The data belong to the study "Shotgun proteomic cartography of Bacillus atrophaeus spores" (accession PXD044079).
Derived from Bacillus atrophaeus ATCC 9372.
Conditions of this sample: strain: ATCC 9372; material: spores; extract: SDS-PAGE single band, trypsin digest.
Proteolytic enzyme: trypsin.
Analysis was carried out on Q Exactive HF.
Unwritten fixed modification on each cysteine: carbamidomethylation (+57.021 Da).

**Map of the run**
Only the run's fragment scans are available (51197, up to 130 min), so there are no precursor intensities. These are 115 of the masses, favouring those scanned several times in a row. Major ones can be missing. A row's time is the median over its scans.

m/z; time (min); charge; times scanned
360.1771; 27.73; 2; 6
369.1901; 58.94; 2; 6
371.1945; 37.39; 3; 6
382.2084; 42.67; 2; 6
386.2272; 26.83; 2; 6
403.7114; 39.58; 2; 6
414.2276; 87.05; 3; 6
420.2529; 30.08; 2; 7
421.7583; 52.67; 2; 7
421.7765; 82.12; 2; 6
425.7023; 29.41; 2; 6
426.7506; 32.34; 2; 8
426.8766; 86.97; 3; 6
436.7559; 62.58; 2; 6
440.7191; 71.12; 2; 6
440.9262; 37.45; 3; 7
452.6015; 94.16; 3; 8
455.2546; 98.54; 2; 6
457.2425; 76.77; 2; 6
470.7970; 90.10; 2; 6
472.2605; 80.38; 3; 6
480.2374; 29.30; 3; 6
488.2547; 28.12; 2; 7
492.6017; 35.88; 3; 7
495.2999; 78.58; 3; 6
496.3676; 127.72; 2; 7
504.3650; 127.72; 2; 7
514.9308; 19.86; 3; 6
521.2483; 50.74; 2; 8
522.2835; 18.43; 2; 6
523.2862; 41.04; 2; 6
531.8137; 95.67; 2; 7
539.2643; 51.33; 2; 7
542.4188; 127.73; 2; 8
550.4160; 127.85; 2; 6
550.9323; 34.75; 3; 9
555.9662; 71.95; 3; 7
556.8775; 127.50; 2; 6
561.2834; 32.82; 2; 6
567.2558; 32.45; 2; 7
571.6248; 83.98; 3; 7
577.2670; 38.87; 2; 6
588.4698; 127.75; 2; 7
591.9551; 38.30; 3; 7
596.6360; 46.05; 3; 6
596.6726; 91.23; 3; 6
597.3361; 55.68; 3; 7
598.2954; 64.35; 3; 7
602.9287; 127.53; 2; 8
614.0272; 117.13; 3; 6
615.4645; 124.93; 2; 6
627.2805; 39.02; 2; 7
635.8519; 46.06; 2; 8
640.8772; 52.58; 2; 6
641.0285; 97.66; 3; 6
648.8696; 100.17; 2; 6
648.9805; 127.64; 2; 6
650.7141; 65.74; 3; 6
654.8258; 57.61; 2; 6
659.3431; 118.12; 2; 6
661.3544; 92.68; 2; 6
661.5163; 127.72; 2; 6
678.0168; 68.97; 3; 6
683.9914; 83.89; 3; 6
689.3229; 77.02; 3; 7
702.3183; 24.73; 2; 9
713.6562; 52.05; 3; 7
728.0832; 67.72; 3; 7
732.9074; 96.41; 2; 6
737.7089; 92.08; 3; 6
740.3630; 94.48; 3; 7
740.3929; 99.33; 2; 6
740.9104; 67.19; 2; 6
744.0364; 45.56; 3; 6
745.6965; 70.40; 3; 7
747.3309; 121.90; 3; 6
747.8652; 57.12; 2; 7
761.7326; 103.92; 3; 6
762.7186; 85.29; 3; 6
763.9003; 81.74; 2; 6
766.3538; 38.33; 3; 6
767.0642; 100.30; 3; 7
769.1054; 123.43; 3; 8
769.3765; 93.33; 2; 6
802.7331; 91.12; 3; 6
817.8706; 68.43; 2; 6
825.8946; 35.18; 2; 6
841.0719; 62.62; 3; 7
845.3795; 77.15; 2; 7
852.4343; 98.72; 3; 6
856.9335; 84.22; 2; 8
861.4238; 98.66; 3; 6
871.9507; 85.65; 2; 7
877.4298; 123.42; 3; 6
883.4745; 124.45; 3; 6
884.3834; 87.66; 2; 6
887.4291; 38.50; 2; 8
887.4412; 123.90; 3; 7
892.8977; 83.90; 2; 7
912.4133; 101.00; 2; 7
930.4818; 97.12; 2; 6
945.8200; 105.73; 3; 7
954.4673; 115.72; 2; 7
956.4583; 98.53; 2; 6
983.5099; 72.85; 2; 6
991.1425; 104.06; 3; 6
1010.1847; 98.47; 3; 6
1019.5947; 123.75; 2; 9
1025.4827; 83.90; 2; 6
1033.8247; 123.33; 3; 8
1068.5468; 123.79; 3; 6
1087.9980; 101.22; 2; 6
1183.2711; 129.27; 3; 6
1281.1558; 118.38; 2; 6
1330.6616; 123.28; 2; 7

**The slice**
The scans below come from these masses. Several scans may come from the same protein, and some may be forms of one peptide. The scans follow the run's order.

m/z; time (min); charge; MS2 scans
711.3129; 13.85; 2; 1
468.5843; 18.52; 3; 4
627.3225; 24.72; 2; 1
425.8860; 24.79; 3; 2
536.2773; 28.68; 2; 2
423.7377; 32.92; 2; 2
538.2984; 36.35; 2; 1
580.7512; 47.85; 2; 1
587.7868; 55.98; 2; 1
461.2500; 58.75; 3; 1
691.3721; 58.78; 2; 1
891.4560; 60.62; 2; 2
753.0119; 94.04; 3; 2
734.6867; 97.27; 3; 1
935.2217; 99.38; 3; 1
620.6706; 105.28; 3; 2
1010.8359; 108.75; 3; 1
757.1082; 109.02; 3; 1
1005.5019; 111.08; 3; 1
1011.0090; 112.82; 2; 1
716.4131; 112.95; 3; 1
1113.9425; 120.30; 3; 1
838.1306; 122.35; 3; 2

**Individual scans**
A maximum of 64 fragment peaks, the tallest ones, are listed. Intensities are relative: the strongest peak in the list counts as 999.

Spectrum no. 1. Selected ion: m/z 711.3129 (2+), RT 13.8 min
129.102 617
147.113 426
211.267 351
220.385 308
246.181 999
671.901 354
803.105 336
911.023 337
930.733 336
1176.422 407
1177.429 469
Peptide matches:
#1 FSDDHEKSDDVK (60%)
From: ATP-dependent zinc metalloprotease FtsH (ftsH, A0ABN3ZFS3), if the peptide is right
Identified fragments: 129.102 = y1-18; 147.113 = y1; 246.181 = y2; 1176.422 = b10; 1177.429 = b10 M+1

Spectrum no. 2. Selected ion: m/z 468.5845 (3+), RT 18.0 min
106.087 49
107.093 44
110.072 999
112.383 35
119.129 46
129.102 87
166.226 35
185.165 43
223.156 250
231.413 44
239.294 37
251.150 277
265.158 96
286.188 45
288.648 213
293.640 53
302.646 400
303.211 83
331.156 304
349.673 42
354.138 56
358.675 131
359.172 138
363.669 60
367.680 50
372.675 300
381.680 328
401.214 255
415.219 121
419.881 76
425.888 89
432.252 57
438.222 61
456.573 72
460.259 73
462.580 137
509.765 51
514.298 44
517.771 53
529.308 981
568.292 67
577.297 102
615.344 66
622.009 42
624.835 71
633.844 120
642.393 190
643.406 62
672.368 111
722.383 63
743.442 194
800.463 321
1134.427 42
Peptide matches:
#1 HLTDHGTLPERK (99%)
From: ATP-dependent zinc metalloprotease FtsH (ftsH, A0ABN3ZFS3)
Identified fragments: 110.072 = immonium H; 129.102 = y1-18; 223.156 = a2; 251.150 = b2; 265.158 = y4^2; 286.188 = y2-17; 293.640 = b5-18^2; 302.646 = b5^2; 303.211 = y2; 331.156 = b6^2; 372.675 = b7-18^2; 381.680 = b7^2; 432.252 = y3; 438.222 = b8^2; 460.259 = y8-18^2; 462.580 = p-18^3; 517.771 = y9-18^2; 529.308 = y4; 568.292 = y10-18^2; 577.297 = y10^2; 624.835 = y11-18^2; 633.844 = y11^2; 642.393 = y5; 743.442 = y6; 800.463 = y7

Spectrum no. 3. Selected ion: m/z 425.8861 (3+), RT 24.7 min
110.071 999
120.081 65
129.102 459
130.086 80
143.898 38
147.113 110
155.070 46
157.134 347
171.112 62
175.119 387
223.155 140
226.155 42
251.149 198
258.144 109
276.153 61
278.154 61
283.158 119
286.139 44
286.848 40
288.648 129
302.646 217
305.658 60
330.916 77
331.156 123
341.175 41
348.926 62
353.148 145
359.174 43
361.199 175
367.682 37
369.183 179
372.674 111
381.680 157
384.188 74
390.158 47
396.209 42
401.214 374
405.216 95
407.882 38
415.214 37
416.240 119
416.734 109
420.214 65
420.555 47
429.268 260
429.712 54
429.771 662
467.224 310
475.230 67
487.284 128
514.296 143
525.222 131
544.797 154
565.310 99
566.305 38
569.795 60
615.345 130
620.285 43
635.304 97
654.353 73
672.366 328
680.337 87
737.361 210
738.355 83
Compared with scan 2, the neutral mass is about 128.10 Da lighter. Recurring here: scan 2's b2, b5^2, b6^2 and b7^2. Shifted by that mass: scan 2's y2 to 175.119 (y1 here), y4 to 401.214 (y3 here), y5 to 514.296 (y4 here), y6 to 615.345 (y5 here), y7 to 672.366 (y6 here).
Peptide matches:
#1 HLTDHGTLPER (99%)
From: ATP-dependent zinc metalloprotease FtsH (ftsH, A0ABN3ZFS3)
Identified fragments: 110.071 = immonium H; 175.119 = y1; 223.155 = a2; 251.149 = b2; 302.646 = b5^2; 331.156 = b6^2; 372.674 = b7-18^2; 381.680 = b7^2; 384.188 = y3-17; 396.209 = y7-18^2; 401.214 = y3; 405.216 = y7^2; 420.214 = p-17^3; 467.224 = b4; 514.296 = y4; 569.795 = y10^2; 615.345 = y5; 654.353 = y6-18; 672.366 = y6

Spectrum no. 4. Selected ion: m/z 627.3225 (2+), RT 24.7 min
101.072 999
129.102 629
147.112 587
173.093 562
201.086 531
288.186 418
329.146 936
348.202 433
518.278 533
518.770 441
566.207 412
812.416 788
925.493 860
Peptide matches:
#1 AEQLSAKDTYK (90%)
From: Flavin reductase like domain-containing protein (BATR1942_15930, A0ABM5M1U6)
Identified fragments: 101.072 = immonium Q; 129.102 = y1-18; 147.112 = y1; 173.093 = a2; 201.086 = b2; 329.146 = b3; 518.278 = y9-18^2; 518.770 = y9-17^2; 812.416 = y7; 925.493 = y8

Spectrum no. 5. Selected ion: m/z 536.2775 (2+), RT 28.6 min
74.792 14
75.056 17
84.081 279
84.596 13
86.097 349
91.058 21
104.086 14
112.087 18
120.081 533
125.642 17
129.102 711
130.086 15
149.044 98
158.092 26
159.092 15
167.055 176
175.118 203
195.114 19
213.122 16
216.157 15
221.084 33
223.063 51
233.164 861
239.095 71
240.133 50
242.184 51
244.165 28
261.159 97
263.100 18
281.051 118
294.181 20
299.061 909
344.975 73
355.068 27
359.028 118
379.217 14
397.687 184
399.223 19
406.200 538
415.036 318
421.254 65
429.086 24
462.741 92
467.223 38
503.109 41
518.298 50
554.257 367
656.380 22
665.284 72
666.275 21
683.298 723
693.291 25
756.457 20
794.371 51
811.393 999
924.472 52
Peptide matches:
#1 FIKESYER (99%)
From: ATP-dependent zinc metalloprotease FtsH (ftsH, A0ABN3ZFS3)
Identified fragments: 84.081 = immonium K-17; 86.097 = immonium L/I; 112.087 = immonium R-17; 120.081 = immonium F; 158.092 = y1-17; 175.118 = y1; 233.164 = a2; 242.184 = int. IK; 261.159 = b2; 397.687 = y6-17^2; 406.200 = y6^2; 462.741 = y7^2; 467.223 = y3; 518.298 = b4; 554.257 = y4; 665.284 = y5-18; 666.275 = y5-17; 683.298 = y5; 794.371 = y6-17; 811.393 = y6; 924.472 = y7

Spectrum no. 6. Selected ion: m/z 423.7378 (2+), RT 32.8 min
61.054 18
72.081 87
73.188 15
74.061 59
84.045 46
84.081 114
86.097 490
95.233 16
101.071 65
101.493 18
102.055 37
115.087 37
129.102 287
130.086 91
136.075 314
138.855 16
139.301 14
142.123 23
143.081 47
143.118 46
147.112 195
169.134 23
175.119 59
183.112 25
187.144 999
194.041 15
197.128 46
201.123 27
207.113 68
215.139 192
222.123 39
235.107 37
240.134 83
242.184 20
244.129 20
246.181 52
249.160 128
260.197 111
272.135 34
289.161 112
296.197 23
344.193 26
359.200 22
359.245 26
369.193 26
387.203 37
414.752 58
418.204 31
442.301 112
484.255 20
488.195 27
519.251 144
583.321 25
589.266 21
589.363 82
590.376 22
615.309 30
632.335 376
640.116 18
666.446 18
Peptide matches:
#1 TILTENR (99%)
From: ATP-dependent zinc metalloprotease FtsH (ftsH, A0ABN3ZFS3)
Identified fragments: 74.061 = a1; 84.045 = immonium E-18; 86.097 = immonium L/I; 102.055 = immonium E; 175.119 = y1; 187.144 = a2; 197.128 = b2-18; 215.139 = b2; 272.135 = y2-17; 289.161 = y2; 418.204 = y3; 519.251 = y4; 615.309 = y5-17; 632.335 = y5

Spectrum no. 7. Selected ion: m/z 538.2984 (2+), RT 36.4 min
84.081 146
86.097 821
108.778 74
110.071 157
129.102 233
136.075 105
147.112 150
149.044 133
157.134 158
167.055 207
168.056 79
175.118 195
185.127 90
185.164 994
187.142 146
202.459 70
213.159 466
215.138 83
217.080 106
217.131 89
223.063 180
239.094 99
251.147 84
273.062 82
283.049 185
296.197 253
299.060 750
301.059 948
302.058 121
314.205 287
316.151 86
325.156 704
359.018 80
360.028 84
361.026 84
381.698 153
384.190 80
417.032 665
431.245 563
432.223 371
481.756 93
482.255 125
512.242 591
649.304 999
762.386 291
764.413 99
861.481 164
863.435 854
Peptide matches:
#1 LVTLHSSYR (99%)
From: Metabolite transporter (BATR1942_20890, A0ABM5M4J4)
Identified fragments: 86.097 = immonium L/I; 110.071 = immonium H; 136.075 = immonium Y; 175.118 = y1; 185.164 = a2; 187.142 = int. TL-28; 213.159 = b2; 215.138 = int. TL; 296.197 = b3-18; 314.205 = b3; 316.151 = y5-18^2; 325.156 = y5^2; 381.698 = y6^2; 432.223 = y7^2; 481.756 = y8^2; 512.242 = y4; 649.304 = y5; 762.386 = y6; 863.435 = y7

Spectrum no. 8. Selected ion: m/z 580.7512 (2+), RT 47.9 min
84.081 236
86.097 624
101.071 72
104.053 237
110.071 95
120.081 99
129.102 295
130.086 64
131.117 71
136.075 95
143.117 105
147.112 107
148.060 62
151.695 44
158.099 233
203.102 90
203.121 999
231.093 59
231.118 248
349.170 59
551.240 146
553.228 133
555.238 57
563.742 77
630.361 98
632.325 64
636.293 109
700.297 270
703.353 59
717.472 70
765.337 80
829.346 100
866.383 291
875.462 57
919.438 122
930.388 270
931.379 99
Peptide matches:
#1 MVTEFGM(ox)SDK (99%)
From: ATP-dependent zinc metalloprotease FtsH (ftsH, A0ABN3ZFS3)
Identified fragments: 84.081 = immonium K-17; 104.053 = immonium M; 120.081 = immonium F; 129.102 = y1-18; 130.086 = y1-17; 147.112 = y1; 203.121 = a2; 231.118 = b2; 349.170 = y3; 553.228 = y5; 700.297 = y6; 765.337 = y7-64; 829.346 = y7; 930.388 = y8

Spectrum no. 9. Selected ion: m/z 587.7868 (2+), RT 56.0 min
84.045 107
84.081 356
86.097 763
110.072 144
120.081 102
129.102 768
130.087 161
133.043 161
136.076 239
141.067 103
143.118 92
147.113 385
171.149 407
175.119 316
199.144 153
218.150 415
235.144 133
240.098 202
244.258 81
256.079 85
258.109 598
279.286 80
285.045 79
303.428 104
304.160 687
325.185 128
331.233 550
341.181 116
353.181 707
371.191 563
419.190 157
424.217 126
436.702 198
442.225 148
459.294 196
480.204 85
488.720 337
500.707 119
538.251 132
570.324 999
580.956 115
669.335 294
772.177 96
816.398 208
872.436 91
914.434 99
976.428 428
Peptide matches:
#1 VVCFHLDER (99%)
From: Flavin reductase like domain-containing protein (BATR1942_15930, A0ABM5M1U6)
Identified fragments: 84.045 = immonium E-18; 86.097 = immonium L/I; 110.072 = immonium H; 120.081 = immonium F; 133.043 = immonium C(cam); 171.149 = a2; 175.119 = y1; 199.144 = b2; 304.160 = y2; 419.190 = y3; 480.204 = y7-17^2; 488.720 = y7^2; 538.251 = y8^2; 669.335 = y5; 816.398 = y6; 976.428 = y7

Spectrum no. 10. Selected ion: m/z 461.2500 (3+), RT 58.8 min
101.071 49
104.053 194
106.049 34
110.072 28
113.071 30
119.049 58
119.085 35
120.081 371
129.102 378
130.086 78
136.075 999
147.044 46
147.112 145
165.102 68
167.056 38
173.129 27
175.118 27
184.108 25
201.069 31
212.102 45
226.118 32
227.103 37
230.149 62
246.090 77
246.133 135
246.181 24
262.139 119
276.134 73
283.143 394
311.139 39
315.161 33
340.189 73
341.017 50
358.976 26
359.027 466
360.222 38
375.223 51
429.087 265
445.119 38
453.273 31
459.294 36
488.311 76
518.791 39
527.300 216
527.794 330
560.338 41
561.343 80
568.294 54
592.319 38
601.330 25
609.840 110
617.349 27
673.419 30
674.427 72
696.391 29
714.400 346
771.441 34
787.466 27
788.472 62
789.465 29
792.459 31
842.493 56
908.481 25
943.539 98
Peptide matches:
#1 YFQTKPELLDK (99%)
From: ATP-dependent zinc metalloprotease FtsH (ftsH, A0ABN3ZFS3)
Identified fragments: 101.071 = immonium Q; 120.081 = immonium F; 129.102 = y1-18; 130.086 = y1-17; 136.075 = immonium Y; 147.112 = y1; 227.103 = int. PE; 230.149 = int. TK; 262.139 = y2; 276.134 = int. FQ; 283.143 = a2; 311.139 = b2; 375.223 = y3; 488.311 = y4; 527.300 = y9-18^2; 527.794 = y9-17^2; 568.294 = int. PELLD; 601.330 = y10-17^2; 609.840 = y10^2; 617.349 = y5; 696.391 = y6-18; 714.400 = y6; 842.493 = y7; 943.539 = y8
Probably mixed in: MNLTVNVK (2+, m/z 459.76): 246.090 = b2; 246.181 = y2; 360.222 = y3; 459.294 = y4; 560.338 = y5; 673.419 = y6; 787.466 = y7

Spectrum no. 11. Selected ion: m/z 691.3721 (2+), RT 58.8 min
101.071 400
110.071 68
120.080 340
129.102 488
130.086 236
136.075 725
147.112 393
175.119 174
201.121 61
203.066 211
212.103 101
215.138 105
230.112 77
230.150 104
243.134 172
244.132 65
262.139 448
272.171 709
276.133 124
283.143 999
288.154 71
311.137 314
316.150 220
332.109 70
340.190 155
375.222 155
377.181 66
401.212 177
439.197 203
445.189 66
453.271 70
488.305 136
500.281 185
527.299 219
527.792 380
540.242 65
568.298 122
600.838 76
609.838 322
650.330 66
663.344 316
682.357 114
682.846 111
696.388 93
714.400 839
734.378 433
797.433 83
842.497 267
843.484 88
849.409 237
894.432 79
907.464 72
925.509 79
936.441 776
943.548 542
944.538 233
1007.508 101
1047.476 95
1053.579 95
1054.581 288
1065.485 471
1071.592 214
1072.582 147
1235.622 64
The same neutral mass as scan 10, in a different charge state and at about the same time. The peaks in common include that scan's y1, y2, y3, y4, y6, y7, y8 and y10^2.
Peptide matches:
#1 YFQTKPELLDK (99%)
From: ATP-dependent zinc metalloprotease FtsH (ftsH, A0ABN3ZFS3)
Identified fragments: 101.071 = immonium Q; 120.080 = immonium F; 129.102 = y1-18; 130.086 = y1-17; 136.075 = immonium Y; 147.112 = y1; 212.103 = int. QT-18; 215.138 = int. EL-28; 230.112 = int. QT; 230.150 = int. TK; 243.134 = int. EL; 244.132 = y2-18; 262.139 = y2; 276.133 = int. FQ; 283.143 = a2; 311.137 = b2; 375.222 = y3; 377.181 = int. FQT; 439.197 = b3; 453.271 = int. PELL; 488.305 = y4; 527.299 = y9-18^2; 527.792 = y9-17^2; 540.242 = b4; 568.298 = int. PELLD; 600.838 = y10-18^2; 609.838 = y10^2; 650.330 = b5-18; 682.357 = p-18^2; 682.846 = p-17^2; 696.388 = y6-18; 714.400 = y6; 842.497 = y7; 894.432 = b7; 943.548 = y8; 1007.508 = b8; 1053.579 = y9-18; 1054.581 = y9-17; 1071.592 = y9; 1235.622 = b10

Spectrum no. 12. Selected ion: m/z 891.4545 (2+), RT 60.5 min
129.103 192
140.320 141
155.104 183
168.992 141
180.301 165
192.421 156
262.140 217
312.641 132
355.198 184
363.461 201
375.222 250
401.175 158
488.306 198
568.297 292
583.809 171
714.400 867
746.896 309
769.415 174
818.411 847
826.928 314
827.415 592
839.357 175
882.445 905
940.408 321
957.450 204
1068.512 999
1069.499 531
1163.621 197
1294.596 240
Against scan 11, this peptide measures about 400.16 Da heavier. The peaks in common include scan 11's y2, y3, y4 and y6. Shifted by that mass: scan 11's b3 to 839.357 (b6 here), b4 to 940.408 (b7 here), b7 to 1294.596 (b10 here).
Peptide matches:
#1 EDRYFQTKPELLDK (99%)
From: ATP-dependent zinc metalloprotease FtsH (ftsH, A0ABN3ZFS3)
Identified fragments: 129.103 = y1-18; 262.140 = y2; 355.198 = int. KPE; 375.222 = y3; 401.175 = b3; 488.306 = y4; 568.297 = int. PELLD; 714.400 = y6; 769.415 = y12^2; 818.411 = b13^2; 826.928 = y13^2; 839.357 = b6; 882.445 = p-18^2; 940.408 = b7; 1068.512 = b8; 1294.596 = b10

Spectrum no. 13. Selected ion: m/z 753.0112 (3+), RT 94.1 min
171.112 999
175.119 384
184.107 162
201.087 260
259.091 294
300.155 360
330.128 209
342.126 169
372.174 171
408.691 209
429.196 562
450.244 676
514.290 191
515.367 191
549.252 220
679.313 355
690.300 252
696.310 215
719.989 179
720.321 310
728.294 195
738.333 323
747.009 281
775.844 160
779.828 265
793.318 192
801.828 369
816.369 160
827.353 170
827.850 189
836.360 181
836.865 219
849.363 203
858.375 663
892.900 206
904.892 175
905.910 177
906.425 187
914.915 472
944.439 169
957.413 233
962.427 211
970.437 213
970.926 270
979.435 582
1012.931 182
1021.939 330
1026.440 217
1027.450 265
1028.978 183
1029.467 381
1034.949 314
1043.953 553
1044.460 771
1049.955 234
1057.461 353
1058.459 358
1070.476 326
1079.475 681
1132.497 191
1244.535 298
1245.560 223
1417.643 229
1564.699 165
Peptide matches:
#1 VAEEIIFGEVSTGAHNDFQR with a calcium ion in place of two protons (+37.947 Da) (unlocalised) (90%)
From: ATP-dependent zinc metalloprotease FtsH (ftsH, A0ABN3ZFS3)
Identified fragments: 171.112 = b2; 175.119 = y1; 201.087 = int. AE; 259.091 = int. EE; 300.155 = b3; 330.128 = int. AEE; 372.174 = int. EEI; 408.691 = y6^2; 429.196 = b4; 450.244 = y3; 679.313 = y5; 696.310 = y18^3; 719.989 = y19^3; 720.321 = y19^3 M+1; 728.294 = y13^2; 747.009 = p-18^3; 793.318 = y14-17^2; 801.828 = y14^2; 816.369 = y6; 849.363 = y15-18^2; 858.375 = y15^2; 905.910 = y16-18^2; 914.915 = y16^2; 944.439 = y8; 970.437 = y17-18^2; 970.926 = y17-17^2; 979.435 = y17^2; 1026.440 = b9; 1027.450 = b9 M+1; 1034.949 = y18-18^2; 1043.953 = y18^2; 1044.460 = y18^2 M+1; 1070.476 = y19-18^2; 1079.475 = y19^2; 1132.497 = y10

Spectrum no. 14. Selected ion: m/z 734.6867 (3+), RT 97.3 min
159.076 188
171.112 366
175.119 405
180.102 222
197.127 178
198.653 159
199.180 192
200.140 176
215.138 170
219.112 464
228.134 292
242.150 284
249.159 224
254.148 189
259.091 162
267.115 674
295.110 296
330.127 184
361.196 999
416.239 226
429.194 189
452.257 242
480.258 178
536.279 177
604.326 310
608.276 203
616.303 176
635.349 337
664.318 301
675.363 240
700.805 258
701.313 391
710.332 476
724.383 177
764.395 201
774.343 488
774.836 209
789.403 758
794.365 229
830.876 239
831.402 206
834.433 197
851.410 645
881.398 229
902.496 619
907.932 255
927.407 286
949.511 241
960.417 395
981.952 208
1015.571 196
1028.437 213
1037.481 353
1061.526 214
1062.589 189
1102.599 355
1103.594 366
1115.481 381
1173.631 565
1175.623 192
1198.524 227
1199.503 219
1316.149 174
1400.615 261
Peptide matches:
#1 VAEEIIFGEVSTGAHN(-nh3)DFQR (30%)
#2 VAEEIIFGEVSTGAHNDFQ(-nh3)R (5%)
The site of the modification is ambiguous.
From: ATP-dependent zinc metalloprotease FtsH (ftsH, A0ABN3ZFS3), if the peptide is right
Identified fragments under the best match: 171.112 = b2; 175.119 = y1; 429.194 = b4; 700.805 = y13^2; 701.313 = y13^2 M+1; 774.343 = y14^2; 830.876 = y15^2; 927.407 = y8; 1028.437 = y9; 1115.481 = y10; 1400.615 = y13

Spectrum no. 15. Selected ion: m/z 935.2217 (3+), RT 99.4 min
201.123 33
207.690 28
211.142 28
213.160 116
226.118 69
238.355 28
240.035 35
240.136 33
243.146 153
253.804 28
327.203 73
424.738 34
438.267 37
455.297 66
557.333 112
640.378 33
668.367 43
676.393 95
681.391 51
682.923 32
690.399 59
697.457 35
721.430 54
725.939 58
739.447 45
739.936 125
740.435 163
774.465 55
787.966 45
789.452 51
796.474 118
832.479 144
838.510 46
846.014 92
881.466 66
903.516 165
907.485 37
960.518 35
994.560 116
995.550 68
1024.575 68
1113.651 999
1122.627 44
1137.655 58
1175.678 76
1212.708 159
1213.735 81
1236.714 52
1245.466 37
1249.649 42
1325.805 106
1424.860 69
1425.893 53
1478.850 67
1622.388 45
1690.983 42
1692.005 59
Peptide matches:
#1 IVNKPAEEIKGTVVIVPIAGVTTVVEK (90%)
From: Metabolite transporter (BATR1942_20890, A0ABM5M4J4)
Identified fragments: 201.123 = int. TV; 211.142 = int. PI; 213.160 = b2; 243.146 = int. NK; 327.203 = b3; 438.267 = b4-17; 455.297 = b4; 557.333 = y11^2; 676.393 = y6; 681.391 = b13-18^2; 690.399 = b13^2; 739.936 = b14^2; 740.435 = b14^2 M+1; 787.966 = b15-17^2; 796.474 = b15^2; 832.479 = y8; 846.014 = b16^2; 881.466 = b8; 903.516 = y9; 994.560 = b9; 1113.651 = y11; 1212.708 = y12; 1325.805 = y13; 1424.860 = y14; 1478.850 = b14; 1690.983 = b16

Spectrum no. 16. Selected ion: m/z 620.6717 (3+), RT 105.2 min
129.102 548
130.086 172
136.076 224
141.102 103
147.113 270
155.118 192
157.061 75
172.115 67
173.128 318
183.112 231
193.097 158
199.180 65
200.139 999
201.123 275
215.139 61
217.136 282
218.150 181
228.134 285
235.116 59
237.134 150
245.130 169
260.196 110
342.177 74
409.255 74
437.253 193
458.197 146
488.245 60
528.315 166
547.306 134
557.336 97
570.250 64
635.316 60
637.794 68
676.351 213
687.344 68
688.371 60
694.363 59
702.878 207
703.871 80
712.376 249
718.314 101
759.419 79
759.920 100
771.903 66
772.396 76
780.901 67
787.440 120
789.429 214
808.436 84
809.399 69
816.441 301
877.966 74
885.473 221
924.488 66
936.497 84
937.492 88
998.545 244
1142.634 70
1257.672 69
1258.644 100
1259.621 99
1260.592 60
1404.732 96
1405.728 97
Peptide matches:
#1 SLVHPFDKFLETVEAK (90%)
From: Metabolite transporter (BATR1942_20890, A0ABM5M4J4)
Identified fragments: 129.102 = y1-18; 130.086 = y1-17; 147.113 = y1; 173.128 = a2; 183.112 = b2-18; 200.139 = y2-18; 201.123 = b2; 218.150 = y2; 409.255 = a4; 437.253 = b4; 547.306 = y5; 635.316 = int. PFDKF; 676.351 = y6; 703.871 = y12-17^2; 712.376 = y12^2; 771.903 = y13-18^2; 772.396 = y7-17; 780.901 = y13^2; 789.429 = y7; 877.966 = y15-18^2; 924.488 = b8; 936.497 = y8; 1405.728 = y12-18

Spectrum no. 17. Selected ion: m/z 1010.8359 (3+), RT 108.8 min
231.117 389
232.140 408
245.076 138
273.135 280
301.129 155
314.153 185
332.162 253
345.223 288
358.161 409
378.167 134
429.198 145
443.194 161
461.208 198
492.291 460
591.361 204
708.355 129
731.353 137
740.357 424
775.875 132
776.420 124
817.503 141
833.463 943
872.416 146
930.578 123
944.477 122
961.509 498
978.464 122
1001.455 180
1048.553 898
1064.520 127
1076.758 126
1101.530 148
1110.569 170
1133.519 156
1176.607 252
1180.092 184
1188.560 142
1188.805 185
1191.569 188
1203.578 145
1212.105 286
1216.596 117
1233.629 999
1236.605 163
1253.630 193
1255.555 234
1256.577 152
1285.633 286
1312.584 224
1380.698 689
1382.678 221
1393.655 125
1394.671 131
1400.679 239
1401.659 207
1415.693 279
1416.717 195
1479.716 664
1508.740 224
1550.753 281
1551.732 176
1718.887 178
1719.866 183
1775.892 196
Peptide matches:
#1 MVTEFGM(ox)SDKLGPLQFGQSQGGQVFLGR (99%)
From: ATP-dependent zinc metalloprotease FtsH (ftsH, A0ABN3ZFS3)
Identified fragments: 231.117 = b2; 232.140 = y2; 314.153 = b3-18; 332.162 = b3; 345.223 = y3; 378.167 = int. TEF; 443.194 = b4-18; 461.208 = b4; 492.291 = y4; 591.361 = y5; 833.463 = y8; 944.477 = y9-17; 961.509 = y9; 1048.553 = y10; 1176.607 = y11; 1191.569 = b11-64; 1203.578 = y23-17^2; 1212.105 = y23^2; 1216.596 = y12-17; 1233.629 = y12; 1255.555 = b11; 1285.633 = y24^2; 1312.584 = b12; 1380.698 = y13; 1400.679 = y26^2; 1508.740 = y14; 1718.887 = y16; 1775.892 = y17

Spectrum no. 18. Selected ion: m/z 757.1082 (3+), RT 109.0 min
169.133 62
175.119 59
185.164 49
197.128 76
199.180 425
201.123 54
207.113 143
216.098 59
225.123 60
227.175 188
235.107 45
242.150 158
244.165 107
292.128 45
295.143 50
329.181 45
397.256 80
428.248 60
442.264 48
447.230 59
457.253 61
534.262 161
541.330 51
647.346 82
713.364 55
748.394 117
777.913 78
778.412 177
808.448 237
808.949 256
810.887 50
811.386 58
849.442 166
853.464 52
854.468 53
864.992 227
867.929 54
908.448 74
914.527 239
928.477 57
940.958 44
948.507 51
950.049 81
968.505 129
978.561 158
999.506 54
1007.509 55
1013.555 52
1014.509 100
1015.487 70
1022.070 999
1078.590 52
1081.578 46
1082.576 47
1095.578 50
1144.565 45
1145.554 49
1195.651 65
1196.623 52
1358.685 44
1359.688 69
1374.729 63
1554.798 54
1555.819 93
Peptide matches:
#1 LLSGAVIPRPVAFVTTLSSANR (99%)
From: Flavin reductase like domain-containing protein (BATR1942_15930, A0ABM5M1U6)
Identified fragments: 169.133 = int. PV-28; 175.119 = y1; 197.128 = int. PV; 199.180 = a2; 201.123 = int. LS; 216.098 = int. SGA; 227.175 = b2; 329.181 = int. LSGA; 442.264 = b5; 447.230 = y4; 534.262 = y5; 541.330 = b6; 647.346 = y6; 748.394 = y7; 808.448 = y15^2; 808.949 = y15^2 M+1; 849.442 = y8; 864.992 = y16^2; 914.527 = y17^2; 948.507 = y9; 950.049 = y18^2; 978.561 = y19^2; 1013.555 = y20-17^2; 1022.070 = y20^2; 1095.578 = y10

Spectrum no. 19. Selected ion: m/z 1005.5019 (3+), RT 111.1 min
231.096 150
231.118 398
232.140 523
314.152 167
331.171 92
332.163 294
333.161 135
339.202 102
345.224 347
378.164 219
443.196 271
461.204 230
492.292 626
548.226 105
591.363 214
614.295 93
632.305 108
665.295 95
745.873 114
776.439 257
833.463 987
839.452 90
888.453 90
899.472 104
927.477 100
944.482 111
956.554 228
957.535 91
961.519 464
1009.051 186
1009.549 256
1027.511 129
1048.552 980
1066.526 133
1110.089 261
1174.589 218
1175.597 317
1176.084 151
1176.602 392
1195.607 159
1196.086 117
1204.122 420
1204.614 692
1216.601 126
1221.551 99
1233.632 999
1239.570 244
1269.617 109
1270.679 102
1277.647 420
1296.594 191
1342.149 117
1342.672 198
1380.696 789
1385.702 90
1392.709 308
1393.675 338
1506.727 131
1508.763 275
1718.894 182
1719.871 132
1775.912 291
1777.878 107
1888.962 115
Relative to scan 17, the neutral mass is about 16.00 Da lighter. Recurring here: that scan's y9, y10, y11, y12, y13, y14, y16 and y17. Moved by the same mass, divided by the ion's charge: scan 17's b11 to 1239.570, b12 to 1296.594, y23^2 to 1204.122, y24^2 to 1277.647.
Peptide matches:
#1 MVTEFGMSDKLGPLQFGQSQGGQVFLGR (99%)
From: ATP-dependent zinc metalloprotease FtsH (ftsH, A0ABN3ZFS3)
Identified fragments: 231.096 = int. TE; 231.118 = b2; 232.140 = y2; 314.152 = b3-18; 332.163 = b3; 339.202 = int. PLQ; 345.224 = y3; 378.164 = int. TEF; 443.196 = b4-18; 461.204 = b4; 492.292 = y4; 591.363 = y5; 665.295 = b6; 745.873 = y14-18^2; 776.439 = y7; 833.463 = y8; 888.453 = y17^2; 944.482 = y9-17; 961.519 = y9; 1009.051 = y19^2; 1009.549 = y19^2 M+1; 1048.552 = y10; 1110.089 = y21^2; 1175.597 = y22^2; 1176.602 = y11; 1195.607 = y23-17^2; 1204.122 = y23^2; 1204.614 = y23^2 M+1; 1216.601 = y12-17; 1221.551 = b11-18; 1233.632 = y12; 1239.570 = b11; 1277.647 = y24^2; 1296.594 = b12; 1342.149 = y25^2; 1380.696 = y13; 1392.709 = y26^2; 1506.727 = b14; 1508.763 = y14; 1718.894 = y16; 1775.912 = y17

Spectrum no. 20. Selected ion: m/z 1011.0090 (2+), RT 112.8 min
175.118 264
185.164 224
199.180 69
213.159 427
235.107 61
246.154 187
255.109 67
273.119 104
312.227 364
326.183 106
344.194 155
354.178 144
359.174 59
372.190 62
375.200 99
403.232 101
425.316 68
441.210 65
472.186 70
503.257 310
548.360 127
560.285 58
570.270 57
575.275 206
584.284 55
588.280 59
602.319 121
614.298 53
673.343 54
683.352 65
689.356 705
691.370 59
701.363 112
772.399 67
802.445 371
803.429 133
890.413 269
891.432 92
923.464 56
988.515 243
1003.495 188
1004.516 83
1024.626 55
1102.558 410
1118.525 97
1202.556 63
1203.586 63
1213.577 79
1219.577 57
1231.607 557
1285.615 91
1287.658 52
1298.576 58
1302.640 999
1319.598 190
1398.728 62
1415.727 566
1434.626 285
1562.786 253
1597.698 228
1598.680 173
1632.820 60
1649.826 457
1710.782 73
Peptide matches:
#1 GTGGVSFLAENWISVQEAR (99%)
From: RNase H type-1 domain-containing protein (BATR1942_08835, A0ABM5LY99)
Identified fragments: 175.118 = y1; 235.107 = int. SF; 246.154 = y2; 255.109 = b4-18; 273.119 = b4; 344.194 = a5; 354.178 = b5-18; 372.190 = b5; 375.200 = y3; 441.210 = b6-18; 503.257 = y4; 588.280 = b7-18; 602.319 = y5; 689.356 = y6; 701.363 = b8-18; 772.399 = b9-18; 802.445 = y7; 923.464 = y17-17^2; 988.515 = y8; 1102.558 = y9; 1202.556 = b12-17; 1213.577 = y10-18; 1219.577 = b12; 1231.607 = y10; 1285.615 = y11-17; 1302.640 = y11; 1398.728 = y12-17; 1415.727 = y12; 1562.786 = y13; 1632.820 = y14-17; 1649.826 = y14

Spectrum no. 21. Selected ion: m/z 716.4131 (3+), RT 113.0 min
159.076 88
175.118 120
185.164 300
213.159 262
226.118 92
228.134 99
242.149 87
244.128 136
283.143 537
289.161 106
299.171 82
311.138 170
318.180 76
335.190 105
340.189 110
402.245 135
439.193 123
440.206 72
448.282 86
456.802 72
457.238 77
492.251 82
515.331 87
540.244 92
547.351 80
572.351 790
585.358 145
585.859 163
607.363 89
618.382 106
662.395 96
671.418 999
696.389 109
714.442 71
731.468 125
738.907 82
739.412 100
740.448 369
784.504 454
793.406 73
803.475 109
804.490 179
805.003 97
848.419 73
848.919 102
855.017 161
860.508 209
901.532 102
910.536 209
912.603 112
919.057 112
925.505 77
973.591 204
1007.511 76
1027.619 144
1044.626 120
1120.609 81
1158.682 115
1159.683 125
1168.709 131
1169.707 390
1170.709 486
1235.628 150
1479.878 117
Against scan 11, the neutral mass is about 765.49 Da heavier. Recurring here: scan 11's b2, b3, b4, b8 and b10. Moved by the same mass: scan 11's y1 to 912.603 (y9 here), y2 to 1027.619 (y10 here), y6 to 1479.878 (y14 here).
Peptide matches:
#1 YFQTKPELLDKIVGLLGGR (99%)
From: ATP-dependent zinc metalloprotease FtsH (ftsH, A0ABN3ZFS3)
Identified fragments: 175.118 = y1; 185.164 = int. IV-28; 213.159 = int. IV; 228.134 = int. LGG; 244.128 = int. DK; 283.143 = a2; 289.161 = y3; 311.138 = b2; 340.189 = int. PEL; 402.245 = y4; 439.193 = b3; 448.282 = y9-17^2; 456.802 = y9^2; 515.331 = y5; 540.244 = b4; 572.351 = y6; 671.418 = y7; 696.389 = int. PELLDK; 738.907 = b12^2; 739.412 = b12^2 M+1; 740.448 = y14^2; 784.504 = y8; 804.490 = y15^2; 855.017 = y16^2; 910.536 = y17-17^2; 912.603 = y9; 919.057 = y17^2; 1007.511 = b8; 1027.619 = y10; 1120.609 = b9; 1235.628 = b10; 1479.878 = y14

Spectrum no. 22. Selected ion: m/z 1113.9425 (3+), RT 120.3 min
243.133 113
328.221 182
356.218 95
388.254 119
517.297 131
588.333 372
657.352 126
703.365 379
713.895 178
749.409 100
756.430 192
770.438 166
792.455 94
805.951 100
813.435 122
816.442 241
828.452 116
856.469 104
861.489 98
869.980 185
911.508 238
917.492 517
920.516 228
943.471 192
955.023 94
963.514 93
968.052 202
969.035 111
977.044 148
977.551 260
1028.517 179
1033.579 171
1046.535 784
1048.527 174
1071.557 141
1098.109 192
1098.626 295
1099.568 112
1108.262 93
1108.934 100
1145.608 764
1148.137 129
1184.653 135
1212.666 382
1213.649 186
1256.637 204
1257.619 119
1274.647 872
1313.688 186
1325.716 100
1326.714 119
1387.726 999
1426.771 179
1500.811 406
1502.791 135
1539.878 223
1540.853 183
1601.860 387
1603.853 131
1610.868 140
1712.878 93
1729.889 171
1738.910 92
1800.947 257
Peptide matches:
#1 TILTENRDKLELIAQTLLEVETLDAEQIK (99%)
From: ATP-dependent zinc metalloprotease FtsH (ftsH, A0ABN3ZFS3)
Identified fragments: 243.133 = int. LE; 328.221 = b3; 356.218 = int. LEL; 388.254 = y3; 517.297 = y4; 588.333 = y5; 657.352 = b11^2; 703.365 = y6; 713.895 = b12^2; 770.438 = b13^2; 805.951 = b14^2; 816.442 = y7; 828.452 = b7; 856.469 = y15-18^2; 861.489 = b15-17^2; 869.980 = b15^2; 911.508 = b16-18^2; 917.492 = y8; 920.516 = b16^2; 943.471 = b8; 968.052 = b17-18^2; 977.044 = b17^2; 977.551 = b17^2 M+1; 1028.517 = y9-18; 1033.579 = b18^2; 1046.535 = y9; 1098.109 = b19^2; 1108.262 = p-17^3; 1145.608 = y10; 1184.653 = b10; 1256.637 = y11-18; 1257.619 = y11-17; 1274.647 = y11; 1313.688 = b11; 1325.716 = y23-18^2; 1387.726 = y12; 1426.771 = b12; 1500.811 = y13; 1539.878 = b13; 1601.860 = y14; 1610.868 = y28-18^2; 1712.878 = y15-17; 1729.889 = y15; 1800.947 = y16

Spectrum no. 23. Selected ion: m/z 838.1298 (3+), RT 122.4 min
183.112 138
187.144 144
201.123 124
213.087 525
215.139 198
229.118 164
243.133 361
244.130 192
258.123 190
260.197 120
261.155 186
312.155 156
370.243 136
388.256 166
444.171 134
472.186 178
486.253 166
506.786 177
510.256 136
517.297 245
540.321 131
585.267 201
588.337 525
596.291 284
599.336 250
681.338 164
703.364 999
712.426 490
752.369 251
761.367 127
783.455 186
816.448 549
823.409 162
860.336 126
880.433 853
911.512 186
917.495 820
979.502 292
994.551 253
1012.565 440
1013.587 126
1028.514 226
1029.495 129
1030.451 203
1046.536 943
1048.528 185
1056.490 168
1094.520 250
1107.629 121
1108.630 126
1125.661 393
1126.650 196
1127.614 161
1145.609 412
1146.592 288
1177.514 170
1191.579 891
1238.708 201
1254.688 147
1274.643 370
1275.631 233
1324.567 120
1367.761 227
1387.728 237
Against scan 22, this peptide measures about 827.44 Da lighter. Shared peaks include scan 22's y5, y6, y7, y8, y9, y10, y11 and y12. Shifted by that mass, divided by the ion's charge: that scan's b11 to 486.253 (b4 here), b12 to 599.336 (b5 here), b13 to 712.426 (b6 here), b16^2 to 506.786 (b9^2 here).
Peptide matches:
#1 DKLELIAQTLLEVETLDAEQIK (99%)
From: ATP-dependent zinc metalloprotease FtsH (ftsH, A0ABN3ZFS3)
Identified fragments: 187.144 = int. TL-28; 201.123 = int. EV-28; 215.139 = int. TL; 229.118 = int. EV; 243.133 = int. LE; 244.130 = b2; 260.197 = y2; 370.243 = y3-18; 388.256 = y3; 444.171 = int. DAEQ; 486.253 = b4; 506.786 = b9^2; 517.297 = y4; 588.337 = y5; 599.336 = b5; 703.364 = y6; 712.426 = b6; 783.455 = b7; 816.448 = y7; 911.512 = b8; 917.495 = y8; 994.551 = b9-18; 1012.565 = b9; 1028.514 = y9-18; 1029.495 = y9-17; 1046.536 = y9; 1107.629 = b10-18; 1108.630 = b10-17; 1125.661 = b10; 1127.614 = y10-18; 1145.609 = y10; 1274.643 = y11; 1367.761 = b12; 1387.728 = y12
Probably mixed in: WAMPEMNIGFFPDVGAACFLNK (3+, m/z 839.06): 258.123 = b2; 261.155 = y2; 681.338 = y5; 823.409 = y7; 880.433 = y8; 979.502 = y9; 1030.451 = b9; 1177.514 = b10; 1191.579 = y11

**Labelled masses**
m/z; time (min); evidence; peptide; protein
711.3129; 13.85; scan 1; FSDDHEKSDDVK (uncertain); ftsH, if the peptide is right
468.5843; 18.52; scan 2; HLTDHGTLPERK; ftsH
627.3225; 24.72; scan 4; AEQLSAKDTYK; Flavin reductase like domain-containing protein (A0ABM5M1U6)
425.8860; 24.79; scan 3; HLTDHGTLPER; ftsH
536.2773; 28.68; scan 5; FIKESYER; ftsH
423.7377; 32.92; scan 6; TILTENR; ftsH
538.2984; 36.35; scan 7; LVTLHSSYR; Metabolite transporter (A0ABM5M4J4)
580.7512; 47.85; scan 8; MVTEFGM(ox)SDK; ftsH
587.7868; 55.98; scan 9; VVCFHLDER; Flavin reductase like domain-containing protein (A0ABM5M1U6)
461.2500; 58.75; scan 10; YFQTKPELLDK; ftsH
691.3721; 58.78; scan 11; YFQTKPELLDK; ftsH
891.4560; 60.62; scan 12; EDRYFQTKPELLDK; ftsH
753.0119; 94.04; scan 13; VAEEIIFGEVSTGAHNDFQR + a calcium ion in place of two protons (+37.947 Da) (site open); ftsH
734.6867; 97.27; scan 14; VAEEIIFGEVSTGAHN(-nh3)DFQR (only a guess); ftsH, if the peptide is right
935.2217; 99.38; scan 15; IVNKPAEEIKGTVVIVPIAGVTTVVEK; Metabolite transporter (A0ABM5M4J4)
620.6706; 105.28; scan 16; SLVHPFDKFLETVEAK; Metabolite transporter (A0ABM5M4J4)
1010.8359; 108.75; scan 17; MVTEFGM(ox)SDKLGPLQFGQSQGGQVFLGR; ftsH
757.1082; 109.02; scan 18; LLSGAVIPRPVAFVTTLSSANR; Flavin reductase like domain-containing protein (A0ABM5M1U6)
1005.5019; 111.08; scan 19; MVTEFGMSDKLGPLQFGQSQGGQVFLGR; ftsH
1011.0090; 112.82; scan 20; GTGGVSFLAENWISVQEAR; RNase H type-1 domain-containing protein (A0ABM5LY99)
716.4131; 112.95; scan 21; YFQTKPELLDKIVGLLGGR; ftsH
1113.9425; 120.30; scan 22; TILTENRDKLELIAQTLLEVETLDAEQIK; ftsH
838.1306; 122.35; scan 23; DKLELIAQTLLEVETLDAEQIK; ftsH

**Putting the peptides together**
- Scans 2, 3, 5, 6, 8, 10, 11, 12, 13, 17, 19, 21, 22 and 23: 12 peptides of ATP-dependent zinc metalloprotease FtsH (ftsH, A0ABN3ZFS3). These scans cover residues 461-502, 510-537, 560-567 and 570-610 of its 639 residues. Scans 1 and 14 may belong here too.
- Scans 4, 9 and 18: 3 peptides of Flavin reductase like domain-containing protein (BATR1942_15930, A0ABM5M1U6). These scans cover residues 6-38 and 160-168 of its 206 residues.
- Scans 7, 15 and 16: 3 peptides of Metabolite transporter (BATR1942_20890, A0ABM5M4J4). These scans cover residues 462-488 and 528-552 of its 606 residues.